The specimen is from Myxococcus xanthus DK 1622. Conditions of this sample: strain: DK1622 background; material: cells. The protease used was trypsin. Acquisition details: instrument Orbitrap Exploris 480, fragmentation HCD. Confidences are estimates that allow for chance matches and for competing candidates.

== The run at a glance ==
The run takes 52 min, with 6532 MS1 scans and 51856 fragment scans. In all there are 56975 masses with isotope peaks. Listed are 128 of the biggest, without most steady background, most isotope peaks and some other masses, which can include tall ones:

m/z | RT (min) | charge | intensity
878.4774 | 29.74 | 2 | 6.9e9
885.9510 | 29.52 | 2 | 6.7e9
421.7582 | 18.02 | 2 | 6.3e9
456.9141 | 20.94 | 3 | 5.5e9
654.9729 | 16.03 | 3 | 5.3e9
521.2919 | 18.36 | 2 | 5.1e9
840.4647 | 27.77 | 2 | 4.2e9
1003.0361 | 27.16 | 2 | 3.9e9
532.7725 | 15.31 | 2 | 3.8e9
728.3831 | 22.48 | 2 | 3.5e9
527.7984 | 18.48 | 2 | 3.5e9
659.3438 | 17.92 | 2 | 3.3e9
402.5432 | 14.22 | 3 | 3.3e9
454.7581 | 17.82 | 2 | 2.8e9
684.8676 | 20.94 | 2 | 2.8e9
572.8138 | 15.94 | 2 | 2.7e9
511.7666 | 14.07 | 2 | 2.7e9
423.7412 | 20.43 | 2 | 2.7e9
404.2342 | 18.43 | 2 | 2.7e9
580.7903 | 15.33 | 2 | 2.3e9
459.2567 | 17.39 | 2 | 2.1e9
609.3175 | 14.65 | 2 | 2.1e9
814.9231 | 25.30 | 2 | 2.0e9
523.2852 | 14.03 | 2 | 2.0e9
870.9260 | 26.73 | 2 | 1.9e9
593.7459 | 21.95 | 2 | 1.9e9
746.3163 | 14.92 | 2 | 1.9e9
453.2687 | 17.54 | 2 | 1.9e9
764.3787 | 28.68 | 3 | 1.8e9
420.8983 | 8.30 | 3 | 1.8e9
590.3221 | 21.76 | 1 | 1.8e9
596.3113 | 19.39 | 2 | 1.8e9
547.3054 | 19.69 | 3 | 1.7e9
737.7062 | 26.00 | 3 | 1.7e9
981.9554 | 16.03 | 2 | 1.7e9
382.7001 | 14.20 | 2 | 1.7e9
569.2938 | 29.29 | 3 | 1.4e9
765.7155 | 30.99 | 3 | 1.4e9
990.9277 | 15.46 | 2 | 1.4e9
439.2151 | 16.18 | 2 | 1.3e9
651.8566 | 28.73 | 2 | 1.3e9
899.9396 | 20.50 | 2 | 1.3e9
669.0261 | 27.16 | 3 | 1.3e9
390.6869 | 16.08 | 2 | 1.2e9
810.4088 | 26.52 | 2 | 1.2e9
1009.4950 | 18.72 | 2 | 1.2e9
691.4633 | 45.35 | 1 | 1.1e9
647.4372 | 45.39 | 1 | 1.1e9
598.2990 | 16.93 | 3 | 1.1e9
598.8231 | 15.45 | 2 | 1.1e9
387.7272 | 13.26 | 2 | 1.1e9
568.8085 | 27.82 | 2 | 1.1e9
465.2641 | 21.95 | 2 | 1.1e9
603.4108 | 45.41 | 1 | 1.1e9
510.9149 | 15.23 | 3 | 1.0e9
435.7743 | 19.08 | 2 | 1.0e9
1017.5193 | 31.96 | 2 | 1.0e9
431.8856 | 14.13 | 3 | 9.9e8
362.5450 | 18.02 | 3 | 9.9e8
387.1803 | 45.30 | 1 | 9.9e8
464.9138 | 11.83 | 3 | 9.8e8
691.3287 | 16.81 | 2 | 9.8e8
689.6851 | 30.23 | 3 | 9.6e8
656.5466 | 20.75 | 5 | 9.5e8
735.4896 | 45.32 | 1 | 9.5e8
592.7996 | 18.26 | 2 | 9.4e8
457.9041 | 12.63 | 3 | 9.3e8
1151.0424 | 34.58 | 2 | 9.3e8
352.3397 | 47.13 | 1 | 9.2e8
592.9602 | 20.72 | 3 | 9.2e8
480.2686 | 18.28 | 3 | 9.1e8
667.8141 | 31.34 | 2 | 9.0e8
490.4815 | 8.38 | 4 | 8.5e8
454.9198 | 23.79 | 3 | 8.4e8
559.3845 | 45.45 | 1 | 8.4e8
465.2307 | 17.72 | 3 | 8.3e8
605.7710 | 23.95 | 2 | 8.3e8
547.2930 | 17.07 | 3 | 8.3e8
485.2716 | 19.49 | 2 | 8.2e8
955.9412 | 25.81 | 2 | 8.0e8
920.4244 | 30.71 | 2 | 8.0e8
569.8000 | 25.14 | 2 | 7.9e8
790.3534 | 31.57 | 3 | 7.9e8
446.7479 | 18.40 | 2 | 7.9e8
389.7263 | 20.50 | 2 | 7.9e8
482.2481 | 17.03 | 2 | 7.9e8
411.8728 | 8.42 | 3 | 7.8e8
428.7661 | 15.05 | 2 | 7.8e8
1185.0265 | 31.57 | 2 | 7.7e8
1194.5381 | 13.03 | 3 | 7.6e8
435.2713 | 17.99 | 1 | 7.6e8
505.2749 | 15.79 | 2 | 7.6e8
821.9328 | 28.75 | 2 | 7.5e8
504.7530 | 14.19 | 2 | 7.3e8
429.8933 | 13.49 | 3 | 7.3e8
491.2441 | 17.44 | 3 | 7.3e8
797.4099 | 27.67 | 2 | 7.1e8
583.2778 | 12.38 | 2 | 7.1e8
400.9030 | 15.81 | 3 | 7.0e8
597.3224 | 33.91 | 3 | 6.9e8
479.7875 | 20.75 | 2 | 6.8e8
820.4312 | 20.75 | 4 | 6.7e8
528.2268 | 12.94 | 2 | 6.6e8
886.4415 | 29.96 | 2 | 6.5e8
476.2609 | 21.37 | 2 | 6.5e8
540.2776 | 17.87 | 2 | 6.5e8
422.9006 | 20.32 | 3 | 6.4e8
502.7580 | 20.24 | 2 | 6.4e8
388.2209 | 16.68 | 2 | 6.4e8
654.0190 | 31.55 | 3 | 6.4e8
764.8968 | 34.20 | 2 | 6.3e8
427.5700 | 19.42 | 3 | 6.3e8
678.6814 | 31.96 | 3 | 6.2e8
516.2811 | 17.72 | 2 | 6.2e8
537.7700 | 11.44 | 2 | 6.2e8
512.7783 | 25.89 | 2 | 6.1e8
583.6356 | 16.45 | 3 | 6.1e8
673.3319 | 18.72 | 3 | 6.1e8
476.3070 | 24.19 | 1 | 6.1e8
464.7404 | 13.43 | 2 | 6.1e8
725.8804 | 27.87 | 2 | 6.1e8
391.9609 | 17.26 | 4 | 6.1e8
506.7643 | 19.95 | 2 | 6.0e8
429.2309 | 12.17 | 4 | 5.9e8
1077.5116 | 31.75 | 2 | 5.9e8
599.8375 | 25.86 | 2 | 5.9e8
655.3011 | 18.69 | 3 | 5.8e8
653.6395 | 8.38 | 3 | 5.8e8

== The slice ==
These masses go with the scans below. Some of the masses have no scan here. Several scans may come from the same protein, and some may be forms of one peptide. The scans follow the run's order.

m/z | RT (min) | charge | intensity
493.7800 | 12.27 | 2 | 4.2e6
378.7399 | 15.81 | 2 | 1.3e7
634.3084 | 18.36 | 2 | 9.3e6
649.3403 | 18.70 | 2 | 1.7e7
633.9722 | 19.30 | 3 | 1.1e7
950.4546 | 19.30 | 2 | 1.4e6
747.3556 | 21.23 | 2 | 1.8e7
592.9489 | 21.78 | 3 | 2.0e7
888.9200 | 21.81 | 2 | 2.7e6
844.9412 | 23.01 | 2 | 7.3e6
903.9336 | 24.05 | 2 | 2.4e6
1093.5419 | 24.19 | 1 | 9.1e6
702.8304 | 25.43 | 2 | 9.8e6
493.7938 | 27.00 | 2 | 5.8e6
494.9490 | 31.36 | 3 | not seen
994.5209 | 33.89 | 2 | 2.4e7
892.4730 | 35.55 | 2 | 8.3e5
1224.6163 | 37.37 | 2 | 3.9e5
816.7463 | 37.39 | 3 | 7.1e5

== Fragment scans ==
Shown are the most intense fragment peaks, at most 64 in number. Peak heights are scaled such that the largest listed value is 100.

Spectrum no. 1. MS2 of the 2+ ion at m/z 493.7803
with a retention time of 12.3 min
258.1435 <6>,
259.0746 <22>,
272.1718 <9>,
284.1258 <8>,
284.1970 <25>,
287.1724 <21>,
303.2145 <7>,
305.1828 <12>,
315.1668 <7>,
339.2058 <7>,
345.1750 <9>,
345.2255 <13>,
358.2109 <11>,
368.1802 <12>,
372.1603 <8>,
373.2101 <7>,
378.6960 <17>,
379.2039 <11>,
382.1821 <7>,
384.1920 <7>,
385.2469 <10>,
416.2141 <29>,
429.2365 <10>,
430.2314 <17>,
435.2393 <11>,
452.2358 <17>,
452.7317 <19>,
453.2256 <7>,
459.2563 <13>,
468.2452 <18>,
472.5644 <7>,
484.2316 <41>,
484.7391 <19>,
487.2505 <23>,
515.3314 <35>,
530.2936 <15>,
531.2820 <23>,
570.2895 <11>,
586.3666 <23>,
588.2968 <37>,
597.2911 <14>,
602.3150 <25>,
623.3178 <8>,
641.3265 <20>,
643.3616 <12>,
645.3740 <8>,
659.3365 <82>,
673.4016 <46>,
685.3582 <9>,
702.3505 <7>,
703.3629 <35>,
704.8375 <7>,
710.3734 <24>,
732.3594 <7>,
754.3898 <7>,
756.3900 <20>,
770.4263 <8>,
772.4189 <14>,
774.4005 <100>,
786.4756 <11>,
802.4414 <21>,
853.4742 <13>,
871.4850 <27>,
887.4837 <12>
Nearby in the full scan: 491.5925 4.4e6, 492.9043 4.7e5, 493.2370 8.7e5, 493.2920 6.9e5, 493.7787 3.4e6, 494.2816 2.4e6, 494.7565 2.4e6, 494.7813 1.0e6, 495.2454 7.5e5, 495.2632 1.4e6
Possible peptides:
#1 VLATATGKEP 0.99
Labelled peaks: 284.1970 is b3, 287.1724 is internal TGK, 315.1668 is internal GKE, 345.1750 is internal ATAT, 358.2109 is internal ATGK, 373.2101 is y3, 378.6960 is y8-H2O++, 385.2469 is b4, 416.2141 is internal TGKE, 430.2314 is y4, 435.2393 is y9-H2O++, 531.2820 is y5, 602.3150 is y6, 685.3582 is y7-H2O, 703.3629 is y7, 756.3900 is y8-H2O, 774.4005 is y8, 853.4742 is b9-H2O, 871.4850 is b9, 887.4837 is y9

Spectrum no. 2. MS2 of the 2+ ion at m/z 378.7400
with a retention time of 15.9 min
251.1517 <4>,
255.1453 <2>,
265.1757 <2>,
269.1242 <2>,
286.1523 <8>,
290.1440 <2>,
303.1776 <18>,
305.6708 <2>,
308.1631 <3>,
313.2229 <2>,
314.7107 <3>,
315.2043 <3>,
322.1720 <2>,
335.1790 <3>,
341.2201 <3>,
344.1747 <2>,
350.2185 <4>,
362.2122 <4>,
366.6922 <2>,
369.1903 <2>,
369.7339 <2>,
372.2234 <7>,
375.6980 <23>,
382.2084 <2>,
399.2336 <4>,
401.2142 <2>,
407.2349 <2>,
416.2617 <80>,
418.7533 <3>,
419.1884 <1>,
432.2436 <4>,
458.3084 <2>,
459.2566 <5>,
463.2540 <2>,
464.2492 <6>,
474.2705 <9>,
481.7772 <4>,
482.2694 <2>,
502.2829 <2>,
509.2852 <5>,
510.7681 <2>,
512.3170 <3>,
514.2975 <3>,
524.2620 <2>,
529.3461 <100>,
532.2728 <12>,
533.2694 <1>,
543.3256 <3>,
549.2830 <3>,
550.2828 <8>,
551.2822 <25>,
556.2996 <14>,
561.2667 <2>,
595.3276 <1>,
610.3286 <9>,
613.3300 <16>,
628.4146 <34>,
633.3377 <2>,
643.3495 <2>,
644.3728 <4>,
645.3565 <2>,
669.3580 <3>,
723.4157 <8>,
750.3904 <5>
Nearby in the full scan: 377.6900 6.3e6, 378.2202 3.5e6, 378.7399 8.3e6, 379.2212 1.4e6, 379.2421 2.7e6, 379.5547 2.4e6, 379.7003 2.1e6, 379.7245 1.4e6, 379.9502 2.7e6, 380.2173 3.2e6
Possible peptides:
#1 GAVLLQR 0.55
Labelled peaks: 265.1757 is y4++, 286.1523 is y2-NH3, 303.1776 is y2, 313.2229 is a4, 314.7107 is y5++, 341.2201 is b4, 369.7339 is parent-H2O++, 399.2336 is y3-NH3, 416.2617 is y3, 512.3170 is y4-NH3, 529.3461 is y4, 628.4146 is y5
Probable second peptide in the scan: AVELLTHGPAK/3 at m/z 379.22, with 315.2043 is y3, 372.2234 is y4, 509.2852 is y5, 610.3286 is y6, 723.4157 is y7

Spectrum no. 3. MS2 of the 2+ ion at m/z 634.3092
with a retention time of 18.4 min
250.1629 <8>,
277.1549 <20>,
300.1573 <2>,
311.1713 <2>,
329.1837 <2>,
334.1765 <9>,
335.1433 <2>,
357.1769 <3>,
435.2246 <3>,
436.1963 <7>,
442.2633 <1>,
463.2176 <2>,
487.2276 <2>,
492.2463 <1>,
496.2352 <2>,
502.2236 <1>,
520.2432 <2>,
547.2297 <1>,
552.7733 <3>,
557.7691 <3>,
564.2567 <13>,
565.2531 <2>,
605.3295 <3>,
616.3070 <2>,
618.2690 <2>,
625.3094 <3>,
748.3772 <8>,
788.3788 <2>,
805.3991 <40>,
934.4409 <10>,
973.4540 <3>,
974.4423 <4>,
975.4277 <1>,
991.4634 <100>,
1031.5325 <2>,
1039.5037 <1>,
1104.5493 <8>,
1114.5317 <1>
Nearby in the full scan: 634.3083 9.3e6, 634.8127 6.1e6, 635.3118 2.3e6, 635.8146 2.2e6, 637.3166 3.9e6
Possible peptides:
#1 YLGEGLAQTC(cam)R 0.99
Labelled peaks: 277.1549 is b2, 300.1573 is internal LGE, 334.1765 is b3, 357.1769 is internal LGEG, 435.2246 is a4, 436.1963 is y3, 463.2176 is b4, 487.2276 is y9-H2O++, 492.2463 is a5, 496.2352 is y9++, 520.2432 is b5, 547.2297 is y4-NH3, 552.7733 is y10++, 564.2567 is y4, 618.2690 is y5-NH3, 625.3094 is parent-H2O++, 748.3772 is y6, 788.3788 is y7-NH3, 805.3991 is y7, 934.4409 is y8, 973.4540 is y9-H2O, 974.4423 is y9-NH3, 991.4634 is y9, 1104.5493 is y10

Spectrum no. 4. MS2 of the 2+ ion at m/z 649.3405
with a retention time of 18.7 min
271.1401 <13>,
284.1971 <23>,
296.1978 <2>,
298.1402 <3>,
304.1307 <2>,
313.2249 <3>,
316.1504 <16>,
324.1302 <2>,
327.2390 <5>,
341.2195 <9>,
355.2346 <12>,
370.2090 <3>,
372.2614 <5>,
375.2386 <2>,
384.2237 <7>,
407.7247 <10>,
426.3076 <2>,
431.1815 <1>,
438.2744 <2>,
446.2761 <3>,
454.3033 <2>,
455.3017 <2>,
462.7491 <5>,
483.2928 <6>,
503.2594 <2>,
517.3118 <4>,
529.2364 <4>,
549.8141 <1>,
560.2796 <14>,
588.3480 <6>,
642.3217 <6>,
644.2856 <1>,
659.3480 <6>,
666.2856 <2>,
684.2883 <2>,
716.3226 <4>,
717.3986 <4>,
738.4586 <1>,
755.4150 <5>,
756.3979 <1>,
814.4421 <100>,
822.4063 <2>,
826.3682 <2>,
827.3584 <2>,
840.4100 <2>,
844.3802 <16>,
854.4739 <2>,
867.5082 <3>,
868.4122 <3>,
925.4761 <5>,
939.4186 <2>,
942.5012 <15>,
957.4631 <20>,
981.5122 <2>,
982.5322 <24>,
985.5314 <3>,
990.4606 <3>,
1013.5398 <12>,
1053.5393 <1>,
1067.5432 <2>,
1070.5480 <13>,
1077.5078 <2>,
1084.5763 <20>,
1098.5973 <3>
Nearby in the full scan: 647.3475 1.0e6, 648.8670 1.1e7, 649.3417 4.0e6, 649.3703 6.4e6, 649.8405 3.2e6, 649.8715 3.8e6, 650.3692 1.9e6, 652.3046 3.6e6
Possible peptides:
#1 GAVLLQREDPEA 0.99
Labelled peaks: 298.1402 is y3-H2O, 313.2249 is a4, 316.1504 is y3, 341.2195 is b4, 426.3076 is a5, 431.1815 is y4, 454.3033 is b5, 529.2364 is internal QRED, 716.3226 is y6, 738.4586 is b7, 826.3682 is y7-H2O, 827.3584 is y7-NH3, 844.3802 is y7, 867.5082 is b8, 957.4631 is y8, 982.5322 is b9, 1070.5480 is y9
Probable second peptide in the scan: LVAAQPEAAASLR/2 at m/z 648.87, with 284.1971 is b3, 355.2346 is b4, 446.2761 is y4, 483.2928 is b5, 517.3118 is y5, 588.3480 is y6, 814.4421 is y8, 942.5012 is y9, 1013.5398 is y10, 1084.5763 is y11

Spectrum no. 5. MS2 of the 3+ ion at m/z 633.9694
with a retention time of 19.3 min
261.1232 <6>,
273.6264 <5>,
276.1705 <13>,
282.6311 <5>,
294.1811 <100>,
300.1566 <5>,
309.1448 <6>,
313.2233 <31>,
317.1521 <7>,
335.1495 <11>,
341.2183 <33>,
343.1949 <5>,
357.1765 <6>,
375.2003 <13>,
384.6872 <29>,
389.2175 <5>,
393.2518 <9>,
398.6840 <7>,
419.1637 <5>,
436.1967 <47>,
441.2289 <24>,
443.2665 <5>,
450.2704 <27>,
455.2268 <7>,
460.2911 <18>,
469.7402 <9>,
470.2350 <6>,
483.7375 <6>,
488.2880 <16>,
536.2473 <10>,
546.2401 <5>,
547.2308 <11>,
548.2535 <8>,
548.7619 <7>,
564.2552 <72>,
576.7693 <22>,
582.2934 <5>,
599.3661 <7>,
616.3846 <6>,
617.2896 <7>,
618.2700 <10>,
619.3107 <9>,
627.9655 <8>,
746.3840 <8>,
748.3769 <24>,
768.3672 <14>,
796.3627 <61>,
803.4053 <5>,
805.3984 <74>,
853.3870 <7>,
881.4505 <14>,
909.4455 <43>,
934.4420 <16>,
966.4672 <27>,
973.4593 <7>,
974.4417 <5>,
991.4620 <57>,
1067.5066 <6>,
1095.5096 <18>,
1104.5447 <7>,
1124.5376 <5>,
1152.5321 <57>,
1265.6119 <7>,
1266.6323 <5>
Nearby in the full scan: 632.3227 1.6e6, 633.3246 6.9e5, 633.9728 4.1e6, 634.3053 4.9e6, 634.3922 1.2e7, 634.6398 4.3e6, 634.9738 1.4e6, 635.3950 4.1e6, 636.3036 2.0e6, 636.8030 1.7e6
Compared with scan 3, the neutral mass is about 632.28 Da heavier. The peaks in common include that scan's y3, y4, y6, y7, y8, y9 and y10. Shifted by that mass: that scan's b2 to 909.4455 (b7 here), b3 to 966.4672 (b8 here), b4 to 1095.5096 (b9 here), b5 to 1152.5321 (b10 here).
Possible peptides:
#1 YSREPYLGEGLAQTC(cam)R 0.99
Labelled peaks: 261.1232 is internal PY, 273.6264 is y4-H2O++, 282.6311 is y4++, 300.1566 is internal LGE, 309.1448 is y5-H2O++, 317.1521 is b5++, 335.1495 is y2, 357.1765 is internal LGEG, 398.6840 is b6++, 436.1967 is y3, 455.2268 is b7++, 470.2350 is internal SREP, 483.7375 is b8++, 536.2473 is b4, 546.2401 is y4-H2O, 547.2308 is y4-NH3, 548.2535 is b9++, 564.2552 is y4, 576.7693 is b10++, 617.2896 is internal PYLGEG, 618.2700 is y5-NH3, 627.9655 is parent-H2O+++, 748.3769 is y6, 768.3672 is a6, 796.3627 is b6, 805.3984 is y7, 881.4505 is a7, 909.4455 is b7, 934.4420 is y8, 966.4672 is b8, 973.4593 is y9-H2O, 974.4417 is y9-NH3, 991.4620 is y9, 1095.5096 is b9, 1104.5447 is y10, 1124.5376 is a10, 1152.5321 is b10, 1265.6119 is b11

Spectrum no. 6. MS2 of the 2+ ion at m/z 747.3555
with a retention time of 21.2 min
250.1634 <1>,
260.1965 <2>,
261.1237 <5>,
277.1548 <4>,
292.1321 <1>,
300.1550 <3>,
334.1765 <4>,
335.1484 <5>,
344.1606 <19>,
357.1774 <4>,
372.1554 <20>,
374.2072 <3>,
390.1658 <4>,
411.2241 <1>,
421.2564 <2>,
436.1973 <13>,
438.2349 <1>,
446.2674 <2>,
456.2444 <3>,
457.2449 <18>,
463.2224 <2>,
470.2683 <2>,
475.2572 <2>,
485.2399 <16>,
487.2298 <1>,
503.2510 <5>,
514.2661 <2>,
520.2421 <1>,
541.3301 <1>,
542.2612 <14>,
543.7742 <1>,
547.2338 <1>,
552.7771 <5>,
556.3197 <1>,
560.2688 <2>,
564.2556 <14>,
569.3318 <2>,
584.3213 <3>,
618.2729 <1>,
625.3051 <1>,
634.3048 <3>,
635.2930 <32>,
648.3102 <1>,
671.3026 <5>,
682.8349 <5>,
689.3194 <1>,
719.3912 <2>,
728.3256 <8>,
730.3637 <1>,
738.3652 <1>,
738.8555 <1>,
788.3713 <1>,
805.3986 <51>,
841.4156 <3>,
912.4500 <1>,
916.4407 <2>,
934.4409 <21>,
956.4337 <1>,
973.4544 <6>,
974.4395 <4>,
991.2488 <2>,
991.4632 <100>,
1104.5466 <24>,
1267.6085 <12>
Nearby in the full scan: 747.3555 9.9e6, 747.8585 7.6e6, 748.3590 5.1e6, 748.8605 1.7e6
Against scan 3, the neutral mass is about 226.09 Da heavier. Shared peaks include that scan's y3, y4, y7, y8, y9, y10 and y10++. Shifted by that mass: that scan's b2 to 503.2510 (b4 here), b3 to 560.2688 (b5 here), b4 to 689.3194 (b6 here).
Possible peptides:
#1 EPYLGEGLAQTC(cam)R 0.99
Labelled peaks: 261.1237 is internal PY, 277.1548 is internal YL, 300.1550 is internal LGE, 334.1765 is internal YLG, 335.1484 is y2, 357.1774 is internal LGEG, 372.1554 is b3-H2O, 374.2072 is internal PYL, 390.1658 is b3, 436.1973 is y3, 463.2224 is internal YLGE, 475.2572 is a4, 485.2399 is b4-H2O, 487.2298 is y9-H2O++, 503.2510 is b4, 542.2612 is b5-H2O, 543.7742 is y10-H2O++, 547.2338 is y4-NH3, 552.7771 is y10++, 560.2688 is b5, 564.2556 is y4, 625.3051 is y11-H2O++, 634.3048 is y11++, 635.2930 is y5, 671.3026 is b6-H2O, 682.8349 is y12++, 689.3194 is b6, 728.3256 is b7-H2O, 730.3637 is y6-H2O, 788.3713 is y7-NH3, 805.3986 is y7, 841.4156 is b8-H2O, 912.4500 is b9-H2O, 934.4409 is y8, 973.4544 is y9-H2O, 974.4395 is y9-NH3, 991.4632 is y9, 1104.5466 is y10, 1267.6085 is y11

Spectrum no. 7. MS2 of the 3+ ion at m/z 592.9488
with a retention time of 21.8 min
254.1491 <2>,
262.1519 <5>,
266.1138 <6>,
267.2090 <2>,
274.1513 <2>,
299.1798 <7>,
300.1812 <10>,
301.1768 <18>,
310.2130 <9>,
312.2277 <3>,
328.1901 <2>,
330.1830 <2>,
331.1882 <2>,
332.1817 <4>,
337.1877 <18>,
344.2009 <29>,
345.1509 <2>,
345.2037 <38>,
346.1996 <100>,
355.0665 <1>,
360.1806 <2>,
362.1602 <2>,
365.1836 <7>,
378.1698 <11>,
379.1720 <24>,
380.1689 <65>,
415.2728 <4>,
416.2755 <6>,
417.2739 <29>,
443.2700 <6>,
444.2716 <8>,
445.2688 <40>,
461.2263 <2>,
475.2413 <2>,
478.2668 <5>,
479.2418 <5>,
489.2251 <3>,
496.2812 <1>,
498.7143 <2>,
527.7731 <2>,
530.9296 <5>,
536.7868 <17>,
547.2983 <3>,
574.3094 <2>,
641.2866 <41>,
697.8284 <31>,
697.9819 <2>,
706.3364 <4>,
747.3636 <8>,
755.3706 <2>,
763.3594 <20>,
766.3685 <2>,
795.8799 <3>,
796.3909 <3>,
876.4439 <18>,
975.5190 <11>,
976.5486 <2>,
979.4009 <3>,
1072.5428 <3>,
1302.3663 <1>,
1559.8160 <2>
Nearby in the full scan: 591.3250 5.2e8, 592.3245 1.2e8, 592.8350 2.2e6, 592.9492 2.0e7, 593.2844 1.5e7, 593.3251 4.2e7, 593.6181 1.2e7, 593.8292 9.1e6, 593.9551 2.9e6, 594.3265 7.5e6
Possible peptides:
#1 EGPVLVWC(cam)SSDRESR 0.99
Labelled peaks: 262.1519 is y2, 266.1138 is b3-H2O, 274.1513 is y4++, 365.1836 is b4-H2O, 478.2668 is b5-H2O, 496.2812 is b5, 498.7143 is y8++, 530.9296 is y13+++, 547.2983 is y4, 641.2866 is y10++, 697.8284 is y11++, 747.3636 is y12++, 979.4009 is y8-NH3

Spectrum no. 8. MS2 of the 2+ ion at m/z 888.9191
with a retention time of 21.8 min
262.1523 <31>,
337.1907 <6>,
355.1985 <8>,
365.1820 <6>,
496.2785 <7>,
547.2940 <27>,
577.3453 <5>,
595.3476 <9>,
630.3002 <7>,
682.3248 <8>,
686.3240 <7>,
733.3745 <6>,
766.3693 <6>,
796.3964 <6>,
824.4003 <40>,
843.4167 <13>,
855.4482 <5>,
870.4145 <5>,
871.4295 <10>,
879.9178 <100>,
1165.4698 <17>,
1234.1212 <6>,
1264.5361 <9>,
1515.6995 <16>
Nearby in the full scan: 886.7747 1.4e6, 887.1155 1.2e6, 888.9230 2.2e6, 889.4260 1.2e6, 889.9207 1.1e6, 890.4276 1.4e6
Same neutral mass as scan 7, in a different charge state and at about the same time. Shared peaks include that scan's b5, y2 and y4.
Possible peptides:
#1 EGPVLVWC(cam)SSDRESR 0.90
Labelled peaks: 262.1523 is y2, 365.1820 is b4-H2O, 496.2785 is b5, 547.2940 is y4, 595.3476 is b6, 824.4003 is y14++, 879.9178 is parent-H2O++, 1165.4698 is y9-NH3, 1264.5361 is y10-NH3, 1515.6995 is b13

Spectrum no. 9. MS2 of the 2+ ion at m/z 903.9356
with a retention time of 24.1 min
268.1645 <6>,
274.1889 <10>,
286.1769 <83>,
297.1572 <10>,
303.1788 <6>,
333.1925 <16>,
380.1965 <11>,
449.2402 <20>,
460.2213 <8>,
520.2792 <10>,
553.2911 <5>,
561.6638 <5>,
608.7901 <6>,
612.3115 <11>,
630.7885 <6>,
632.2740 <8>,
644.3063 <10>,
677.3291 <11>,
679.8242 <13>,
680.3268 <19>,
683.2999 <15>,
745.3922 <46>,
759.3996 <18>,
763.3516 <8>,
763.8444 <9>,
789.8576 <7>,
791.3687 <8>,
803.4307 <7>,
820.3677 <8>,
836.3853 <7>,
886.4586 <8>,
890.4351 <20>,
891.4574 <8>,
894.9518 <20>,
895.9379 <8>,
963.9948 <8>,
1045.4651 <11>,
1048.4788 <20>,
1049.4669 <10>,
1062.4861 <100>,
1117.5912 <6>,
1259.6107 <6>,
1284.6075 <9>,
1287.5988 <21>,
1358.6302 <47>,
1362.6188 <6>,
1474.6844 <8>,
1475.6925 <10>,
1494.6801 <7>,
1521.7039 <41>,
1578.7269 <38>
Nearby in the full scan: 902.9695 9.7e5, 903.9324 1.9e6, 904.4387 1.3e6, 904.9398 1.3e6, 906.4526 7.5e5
Possible peptides:
#1 LEHPAENVGDPGAAYGPL 0.99
Labelled peaks: 268.1645 is y3-H2O, 286.1769 is y3, 297.1572 is internal PGAA, 380.1965 is b3, 449.2402 is y4, 460.2213 is internal PGAAY, 520.2792 is y5, 608.7901 is b12++, 644.3063 is b13++, 677.3291 is b6, 679.8242 is b14++, 680.3268 is b14++ M+1, 745.3922 is y8, 789.8576 is b16++, 791.3687 is b7, 890.4351 is b8, 1045.4651 is b10-NH3, 1062.4861 is b10, 1259.6107 is y13, 1287.5988 is b13, 1358.6302 is b14, 1521.7039 is b15, 1578.7269 is b16

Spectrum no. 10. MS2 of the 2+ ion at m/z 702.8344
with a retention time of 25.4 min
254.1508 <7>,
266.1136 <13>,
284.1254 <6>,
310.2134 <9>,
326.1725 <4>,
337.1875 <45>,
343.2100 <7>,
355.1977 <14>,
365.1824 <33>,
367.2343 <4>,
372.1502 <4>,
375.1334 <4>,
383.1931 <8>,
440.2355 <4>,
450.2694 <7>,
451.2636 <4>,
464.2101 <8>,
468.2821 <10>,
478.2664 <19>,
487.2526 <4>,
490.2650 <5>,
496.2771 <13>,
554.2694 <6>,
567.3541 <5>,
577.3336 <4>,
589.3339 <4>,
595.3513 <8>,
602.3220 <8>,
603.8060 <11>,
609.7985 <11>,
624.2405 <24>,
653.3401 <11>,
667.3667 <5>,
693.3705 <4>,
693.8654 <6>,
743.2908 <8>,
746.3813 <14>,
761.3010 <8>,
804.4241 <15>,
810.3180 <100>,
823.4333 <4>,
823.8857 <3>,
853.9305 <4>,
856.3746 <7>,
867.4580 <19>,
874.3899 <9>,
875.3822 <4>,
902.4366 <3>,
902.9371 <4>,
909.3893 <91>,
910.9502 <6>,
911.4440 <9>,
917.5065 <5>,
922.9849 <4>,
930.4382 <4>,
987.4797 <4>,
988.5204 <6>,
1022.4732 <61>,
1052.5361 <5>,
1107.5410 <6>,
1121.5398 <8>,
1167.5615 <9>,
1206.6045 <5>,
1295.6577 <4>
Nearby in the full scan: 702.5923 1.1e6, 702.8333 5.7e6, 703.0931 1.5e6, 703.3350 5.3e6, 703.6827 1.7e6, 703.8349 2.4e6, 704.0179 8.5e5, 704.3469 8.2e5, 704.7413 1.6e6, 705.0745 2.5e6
Possible peptides:
#1 EGPVLVWC(cam)SSDR 0.99
Labelled peaks: 254.1508 is internal GPV, 266.1136 is b3-H2O, 284.1254 is b3, 310.2134 is internal PVL, 355.1977 is a4, 365.1824 is b4-H2O, 367.2343 is internal GPVL, 383.1931 is b4, 464.2101 is y4, 468.2821 is a5, 478.2664 is b5-H2O, 496.2771 is b5, 567.3541 is a6, 577.3336 is b6-H2O, 595.3513 is b6, 609.7985 is y10++, 624.2405 is y5, 810.3180 is y6, 909.3893 is y7, 1022.4732 is y8, 1121.5398 is y9

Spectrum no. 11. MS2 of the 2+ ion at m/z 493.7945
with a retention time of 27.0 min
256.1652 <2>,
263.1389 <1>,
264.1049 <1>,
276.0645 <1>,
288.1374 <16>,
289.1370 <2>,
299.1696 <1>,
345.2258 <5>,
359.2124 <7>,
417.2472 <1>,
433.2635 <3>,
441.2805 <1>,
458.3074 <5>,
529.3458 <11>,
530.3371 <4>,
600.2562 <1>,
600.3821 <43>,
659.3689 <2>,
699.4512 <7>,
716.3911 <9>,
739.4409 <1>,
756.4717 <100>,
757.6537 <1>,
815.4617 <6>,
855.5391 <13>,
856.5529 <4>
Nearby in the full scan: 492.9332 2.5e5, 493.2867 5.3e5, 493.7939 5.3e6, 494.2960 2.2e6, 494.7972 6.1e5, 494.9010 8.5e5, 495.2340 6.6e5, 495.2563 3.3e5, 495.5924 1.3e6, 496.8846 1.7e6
Possible peptides:
#1 MVGVAALGLR 0.99
Labelled peaks: 256.1652 is internal VGV, 288.1374 is b3, 299.1696 is internal GVAA, 345.2258 is y3, 441.2805 is y4-NH3, 458.3074 is y4, 529.3458 is y5, 600.3821 is y6, 699.4512 is y7, 739.4409 is y8-NH3, 756.4717 is y8, 855.5391 is y9

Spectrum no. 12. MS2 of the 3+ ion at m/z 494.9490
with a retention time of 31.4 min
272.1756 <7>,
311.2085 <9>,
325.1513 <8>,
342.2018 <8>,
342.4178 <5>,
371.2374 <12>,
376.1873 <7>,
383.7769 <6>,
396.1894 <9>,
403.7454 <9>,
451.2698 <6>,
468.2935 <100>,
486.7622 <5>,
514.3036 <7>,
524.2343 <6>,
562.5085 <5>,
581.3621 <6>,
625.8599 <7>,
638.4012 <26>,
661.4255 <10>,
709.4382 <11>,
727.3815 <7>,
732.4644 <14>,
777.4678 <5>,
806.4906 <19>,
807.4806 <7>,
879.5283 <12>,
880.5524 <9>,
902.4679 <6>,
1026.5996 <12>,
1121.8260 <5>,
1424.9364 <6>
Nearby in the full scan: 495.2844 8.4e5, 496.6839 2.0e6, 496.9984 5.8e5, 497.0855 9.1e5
Possible peptides:
#1 LLFDSTPAGLPPVR 0.90
Labelled peaks: 371.2374 is y3, 376.1873 is internal LFD, 403.7454 is y8++, 451.2698 is y4-NH3, 468.2935 is y4, 638.4012 is y6, 709.4382 is y7, 806.4906 is y8, 902.4679 is b9

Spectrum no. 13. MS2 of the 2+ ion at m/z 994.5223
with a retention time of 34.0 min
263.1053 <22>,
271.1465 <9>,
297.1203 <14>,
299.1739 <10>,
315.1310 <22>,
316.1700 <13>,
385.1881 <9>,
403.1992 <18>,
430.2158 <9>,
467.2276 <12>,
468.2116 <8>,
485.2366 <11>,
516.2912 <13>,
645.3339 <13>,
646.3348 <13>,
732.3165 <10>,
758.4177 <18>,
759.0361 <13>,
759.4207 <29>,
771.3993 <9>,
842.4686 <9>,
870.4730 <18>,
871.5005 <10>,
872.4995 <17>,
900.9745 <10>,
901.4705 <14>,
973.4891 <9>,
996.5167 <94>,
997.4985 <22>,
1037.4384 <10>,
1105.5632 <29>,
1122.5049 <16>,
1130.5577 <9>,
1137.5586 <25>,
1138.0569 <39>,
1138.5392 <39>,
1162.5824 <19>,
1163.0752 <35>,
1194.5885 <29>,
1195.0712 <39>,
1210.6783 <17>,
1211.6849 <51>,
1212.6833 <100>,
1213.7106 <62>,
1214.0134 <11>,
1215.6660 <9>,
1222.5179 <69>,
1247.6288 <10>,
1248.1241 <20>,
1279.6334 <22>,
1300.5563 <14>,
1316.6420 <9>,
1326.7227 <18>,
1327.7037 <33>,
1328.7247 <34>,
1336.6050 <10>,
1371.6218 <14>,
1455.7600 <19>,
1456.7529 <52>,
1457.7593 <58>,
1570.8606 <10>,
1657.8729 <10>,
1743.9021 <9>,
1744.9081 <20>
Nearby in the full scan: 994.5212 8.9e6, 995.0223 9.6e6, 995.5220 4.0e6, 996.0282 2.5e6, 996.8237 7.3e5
Possible peptides: unidentified

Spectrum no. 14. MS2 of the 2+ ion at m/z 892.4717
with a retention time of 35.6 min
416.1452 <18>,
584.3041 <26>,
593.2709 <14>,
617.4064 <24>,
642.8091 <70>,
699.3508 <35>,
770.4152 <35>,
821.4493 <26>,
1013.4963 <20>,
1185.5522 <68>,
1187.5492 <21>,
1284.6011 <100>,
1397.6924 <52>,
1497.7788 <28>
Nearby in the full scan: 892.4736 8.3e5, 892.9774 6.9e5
Possible peptides: no reliable match

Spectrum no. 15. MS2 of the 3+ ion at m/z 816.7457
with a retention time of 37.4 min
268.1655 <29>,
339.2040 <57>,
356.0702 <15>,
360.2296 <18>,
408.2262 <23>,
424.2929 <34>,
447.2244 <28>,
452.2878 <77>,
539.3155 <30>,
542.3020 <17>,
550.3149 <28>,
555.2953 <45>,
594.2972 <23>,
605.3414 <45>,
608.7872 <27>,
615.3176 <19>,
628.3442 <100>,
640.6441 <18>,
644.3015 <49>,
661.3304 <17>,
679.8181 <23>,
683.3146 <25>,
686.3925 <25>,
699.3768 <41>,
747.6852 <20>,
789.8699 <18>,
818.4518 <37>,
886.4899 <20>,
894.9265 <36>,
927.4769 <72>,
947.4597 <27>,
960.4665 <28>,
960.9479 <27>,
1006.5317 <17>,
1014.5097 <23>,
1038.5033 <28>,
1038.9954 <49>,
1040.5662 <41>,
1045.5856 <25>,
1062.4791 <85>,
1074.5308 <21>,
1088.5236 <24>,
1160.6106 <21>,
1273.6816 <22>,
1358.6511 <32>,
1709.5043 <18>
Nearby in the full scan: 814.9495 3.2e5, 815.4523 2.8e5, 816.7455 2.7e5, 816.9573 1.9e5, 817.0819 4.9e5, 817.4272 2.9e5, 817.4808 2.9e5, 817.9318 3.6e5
Relative to scan 9, this peptide measures about 641.36 Da heavier. Recurring here: scan 9's b10, b12++, b13++, b14, b14++ and b16++.
Possible peptides:
#1 LEHPAENVGDPGAAYGPLMVGVAAL 0.90
Labelled peaks: 268.1655 is internal GPL, 608.7872 is b12++, 644.3015 is b13++, 679.8181 is b14++, 789.8699 is b16++, 894.9265 is b18++, 947.4597 is b9, 960.4665 is b19++, 1038.5033 is b21++, 1062.4791 is b10, 1358.6511 is b14

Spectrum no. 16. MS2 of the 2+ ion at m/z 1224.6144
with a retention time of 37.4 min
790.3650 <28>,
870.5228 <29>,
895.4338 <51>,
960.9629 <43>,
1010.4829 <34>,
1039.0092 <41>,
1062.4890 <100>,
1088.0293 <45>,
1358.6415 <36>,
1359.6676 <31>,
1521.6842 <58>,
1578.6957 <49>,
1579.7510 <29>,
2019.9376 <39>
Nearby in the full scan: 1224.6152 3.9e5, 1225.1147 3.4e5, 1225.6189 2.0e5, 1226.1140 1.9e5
Compared with scan 9, this peptide measures about 641.36 Da heavier. Recurring here: scan 9's b10, b14, b15 and b16.
Possible peptides:
#1 LEHPAENVGDPGAAYGPLMVGVAAL 0.60
Labelled peaks: 870.5228 is y9, 1062.4890 is b10, 1088.0293 is b22++, 1358.6415 is b14, 1521.6842 is b15, 1578.6957 is b16

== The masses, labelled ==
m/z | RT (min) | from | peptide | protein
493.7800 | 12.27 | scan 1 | VLATATGKEP | Beta-ketoacyl synthase N-terminal domain-containing protein (Q1DAJ8)
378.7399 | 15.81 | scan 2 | GAVLLQR (uncertain) | Beta-ketoacyl synthase N-terminal domain-containing protein (Q1DAJ8), if the peptide is right
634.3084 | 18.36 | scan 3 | YLGEGLAQTC(cam)R | Beta-ketoacyl synthase N-terminal domain-containing protein (Q1DAJ8)
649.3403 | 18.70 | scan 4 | GAVLLQREDPEA | Beta-ketoacyl synthase N-terminal domain-containing protein (Q1DAJ8)
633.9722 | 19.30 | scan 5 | YSREPYLGEGLAQTC(cam)R | Beta-ketoacyl synthase N-terminal domain-containing protein (Q1DAJ8)
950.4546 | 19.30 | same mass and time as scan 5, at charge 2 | YSREPYLGEGLAQTC(cam)R | Beta-ketoacyl synthase N-terminal domain-containing protein (Q1DAJ8)
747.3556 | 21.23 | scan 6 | EPYLGEGLAQTC(cam)R | Beta-ketoacyl synthase N-terminal domain-containing protein (Q1DAJ8)
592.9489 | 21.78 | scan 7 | EGPVLVWC(cam)SSDRESR | Beta-ketoacyl synthase N-terminal domain-containing protein (Q1DAJ8)
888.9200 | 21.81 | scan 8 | EGPVLVWC(cam)SSDRESR | Beta-ketoacyl synthase N-terminal domain-containing protein (Q1DAJ8)
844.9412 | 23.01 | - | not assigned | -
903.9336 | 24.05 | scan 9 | LEHPAENVGDPGAAYGPL | Beta-ketoacyl synthase N-terminal domain-containing protein (Q1DAJ8)
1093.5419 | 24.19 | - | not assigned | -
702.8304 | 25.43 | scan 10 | EGPVLVWC(cam)SSDR | Beta-ketoacyl synthase N-terminal domain-containing protein (Q1DAJ8)
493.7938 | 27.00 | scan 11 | MVGVAALGLR | Beta-ketoacyl synthase N-terminal domain-containing protein (Q1DAJ8)
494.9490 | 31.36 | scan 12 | LLFDSTPAGLPPVR | Beta-ketoacyl synthase N-terminal domain-containing protein (Q1DAJ8)
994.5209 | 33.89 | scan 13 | not assigned | -
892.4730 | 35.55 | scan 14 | not assigned | -
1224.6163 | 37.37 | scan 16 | LEHPAENVGDPGAAYGPLMVGVAAL (uncertain) | Beta-ketoacyl synthase N-terminal domain-containing protein (Q1DAJ8), if the peptide is right
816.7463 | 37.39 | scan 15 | LEHPAENVGDPGAAYGPLMVGVAAL | Beta-ketoacyl synthase N-terminal domain-containing protein (Q1DAJ8)

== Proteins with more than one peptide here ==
- Scans 1, 3, 4, 5, 6, 7, 8, 9, 10, 11, 12 and 15: 11 peptides of Beta-ketoacyl synthase N-terminal domain-containing protein (MXAN_2097, Q1DAJ8). These scans cover residues 221-230, 234-263, 296-323 and 328-354 of its 354 residues. Scans 2 and 16 may belong here too.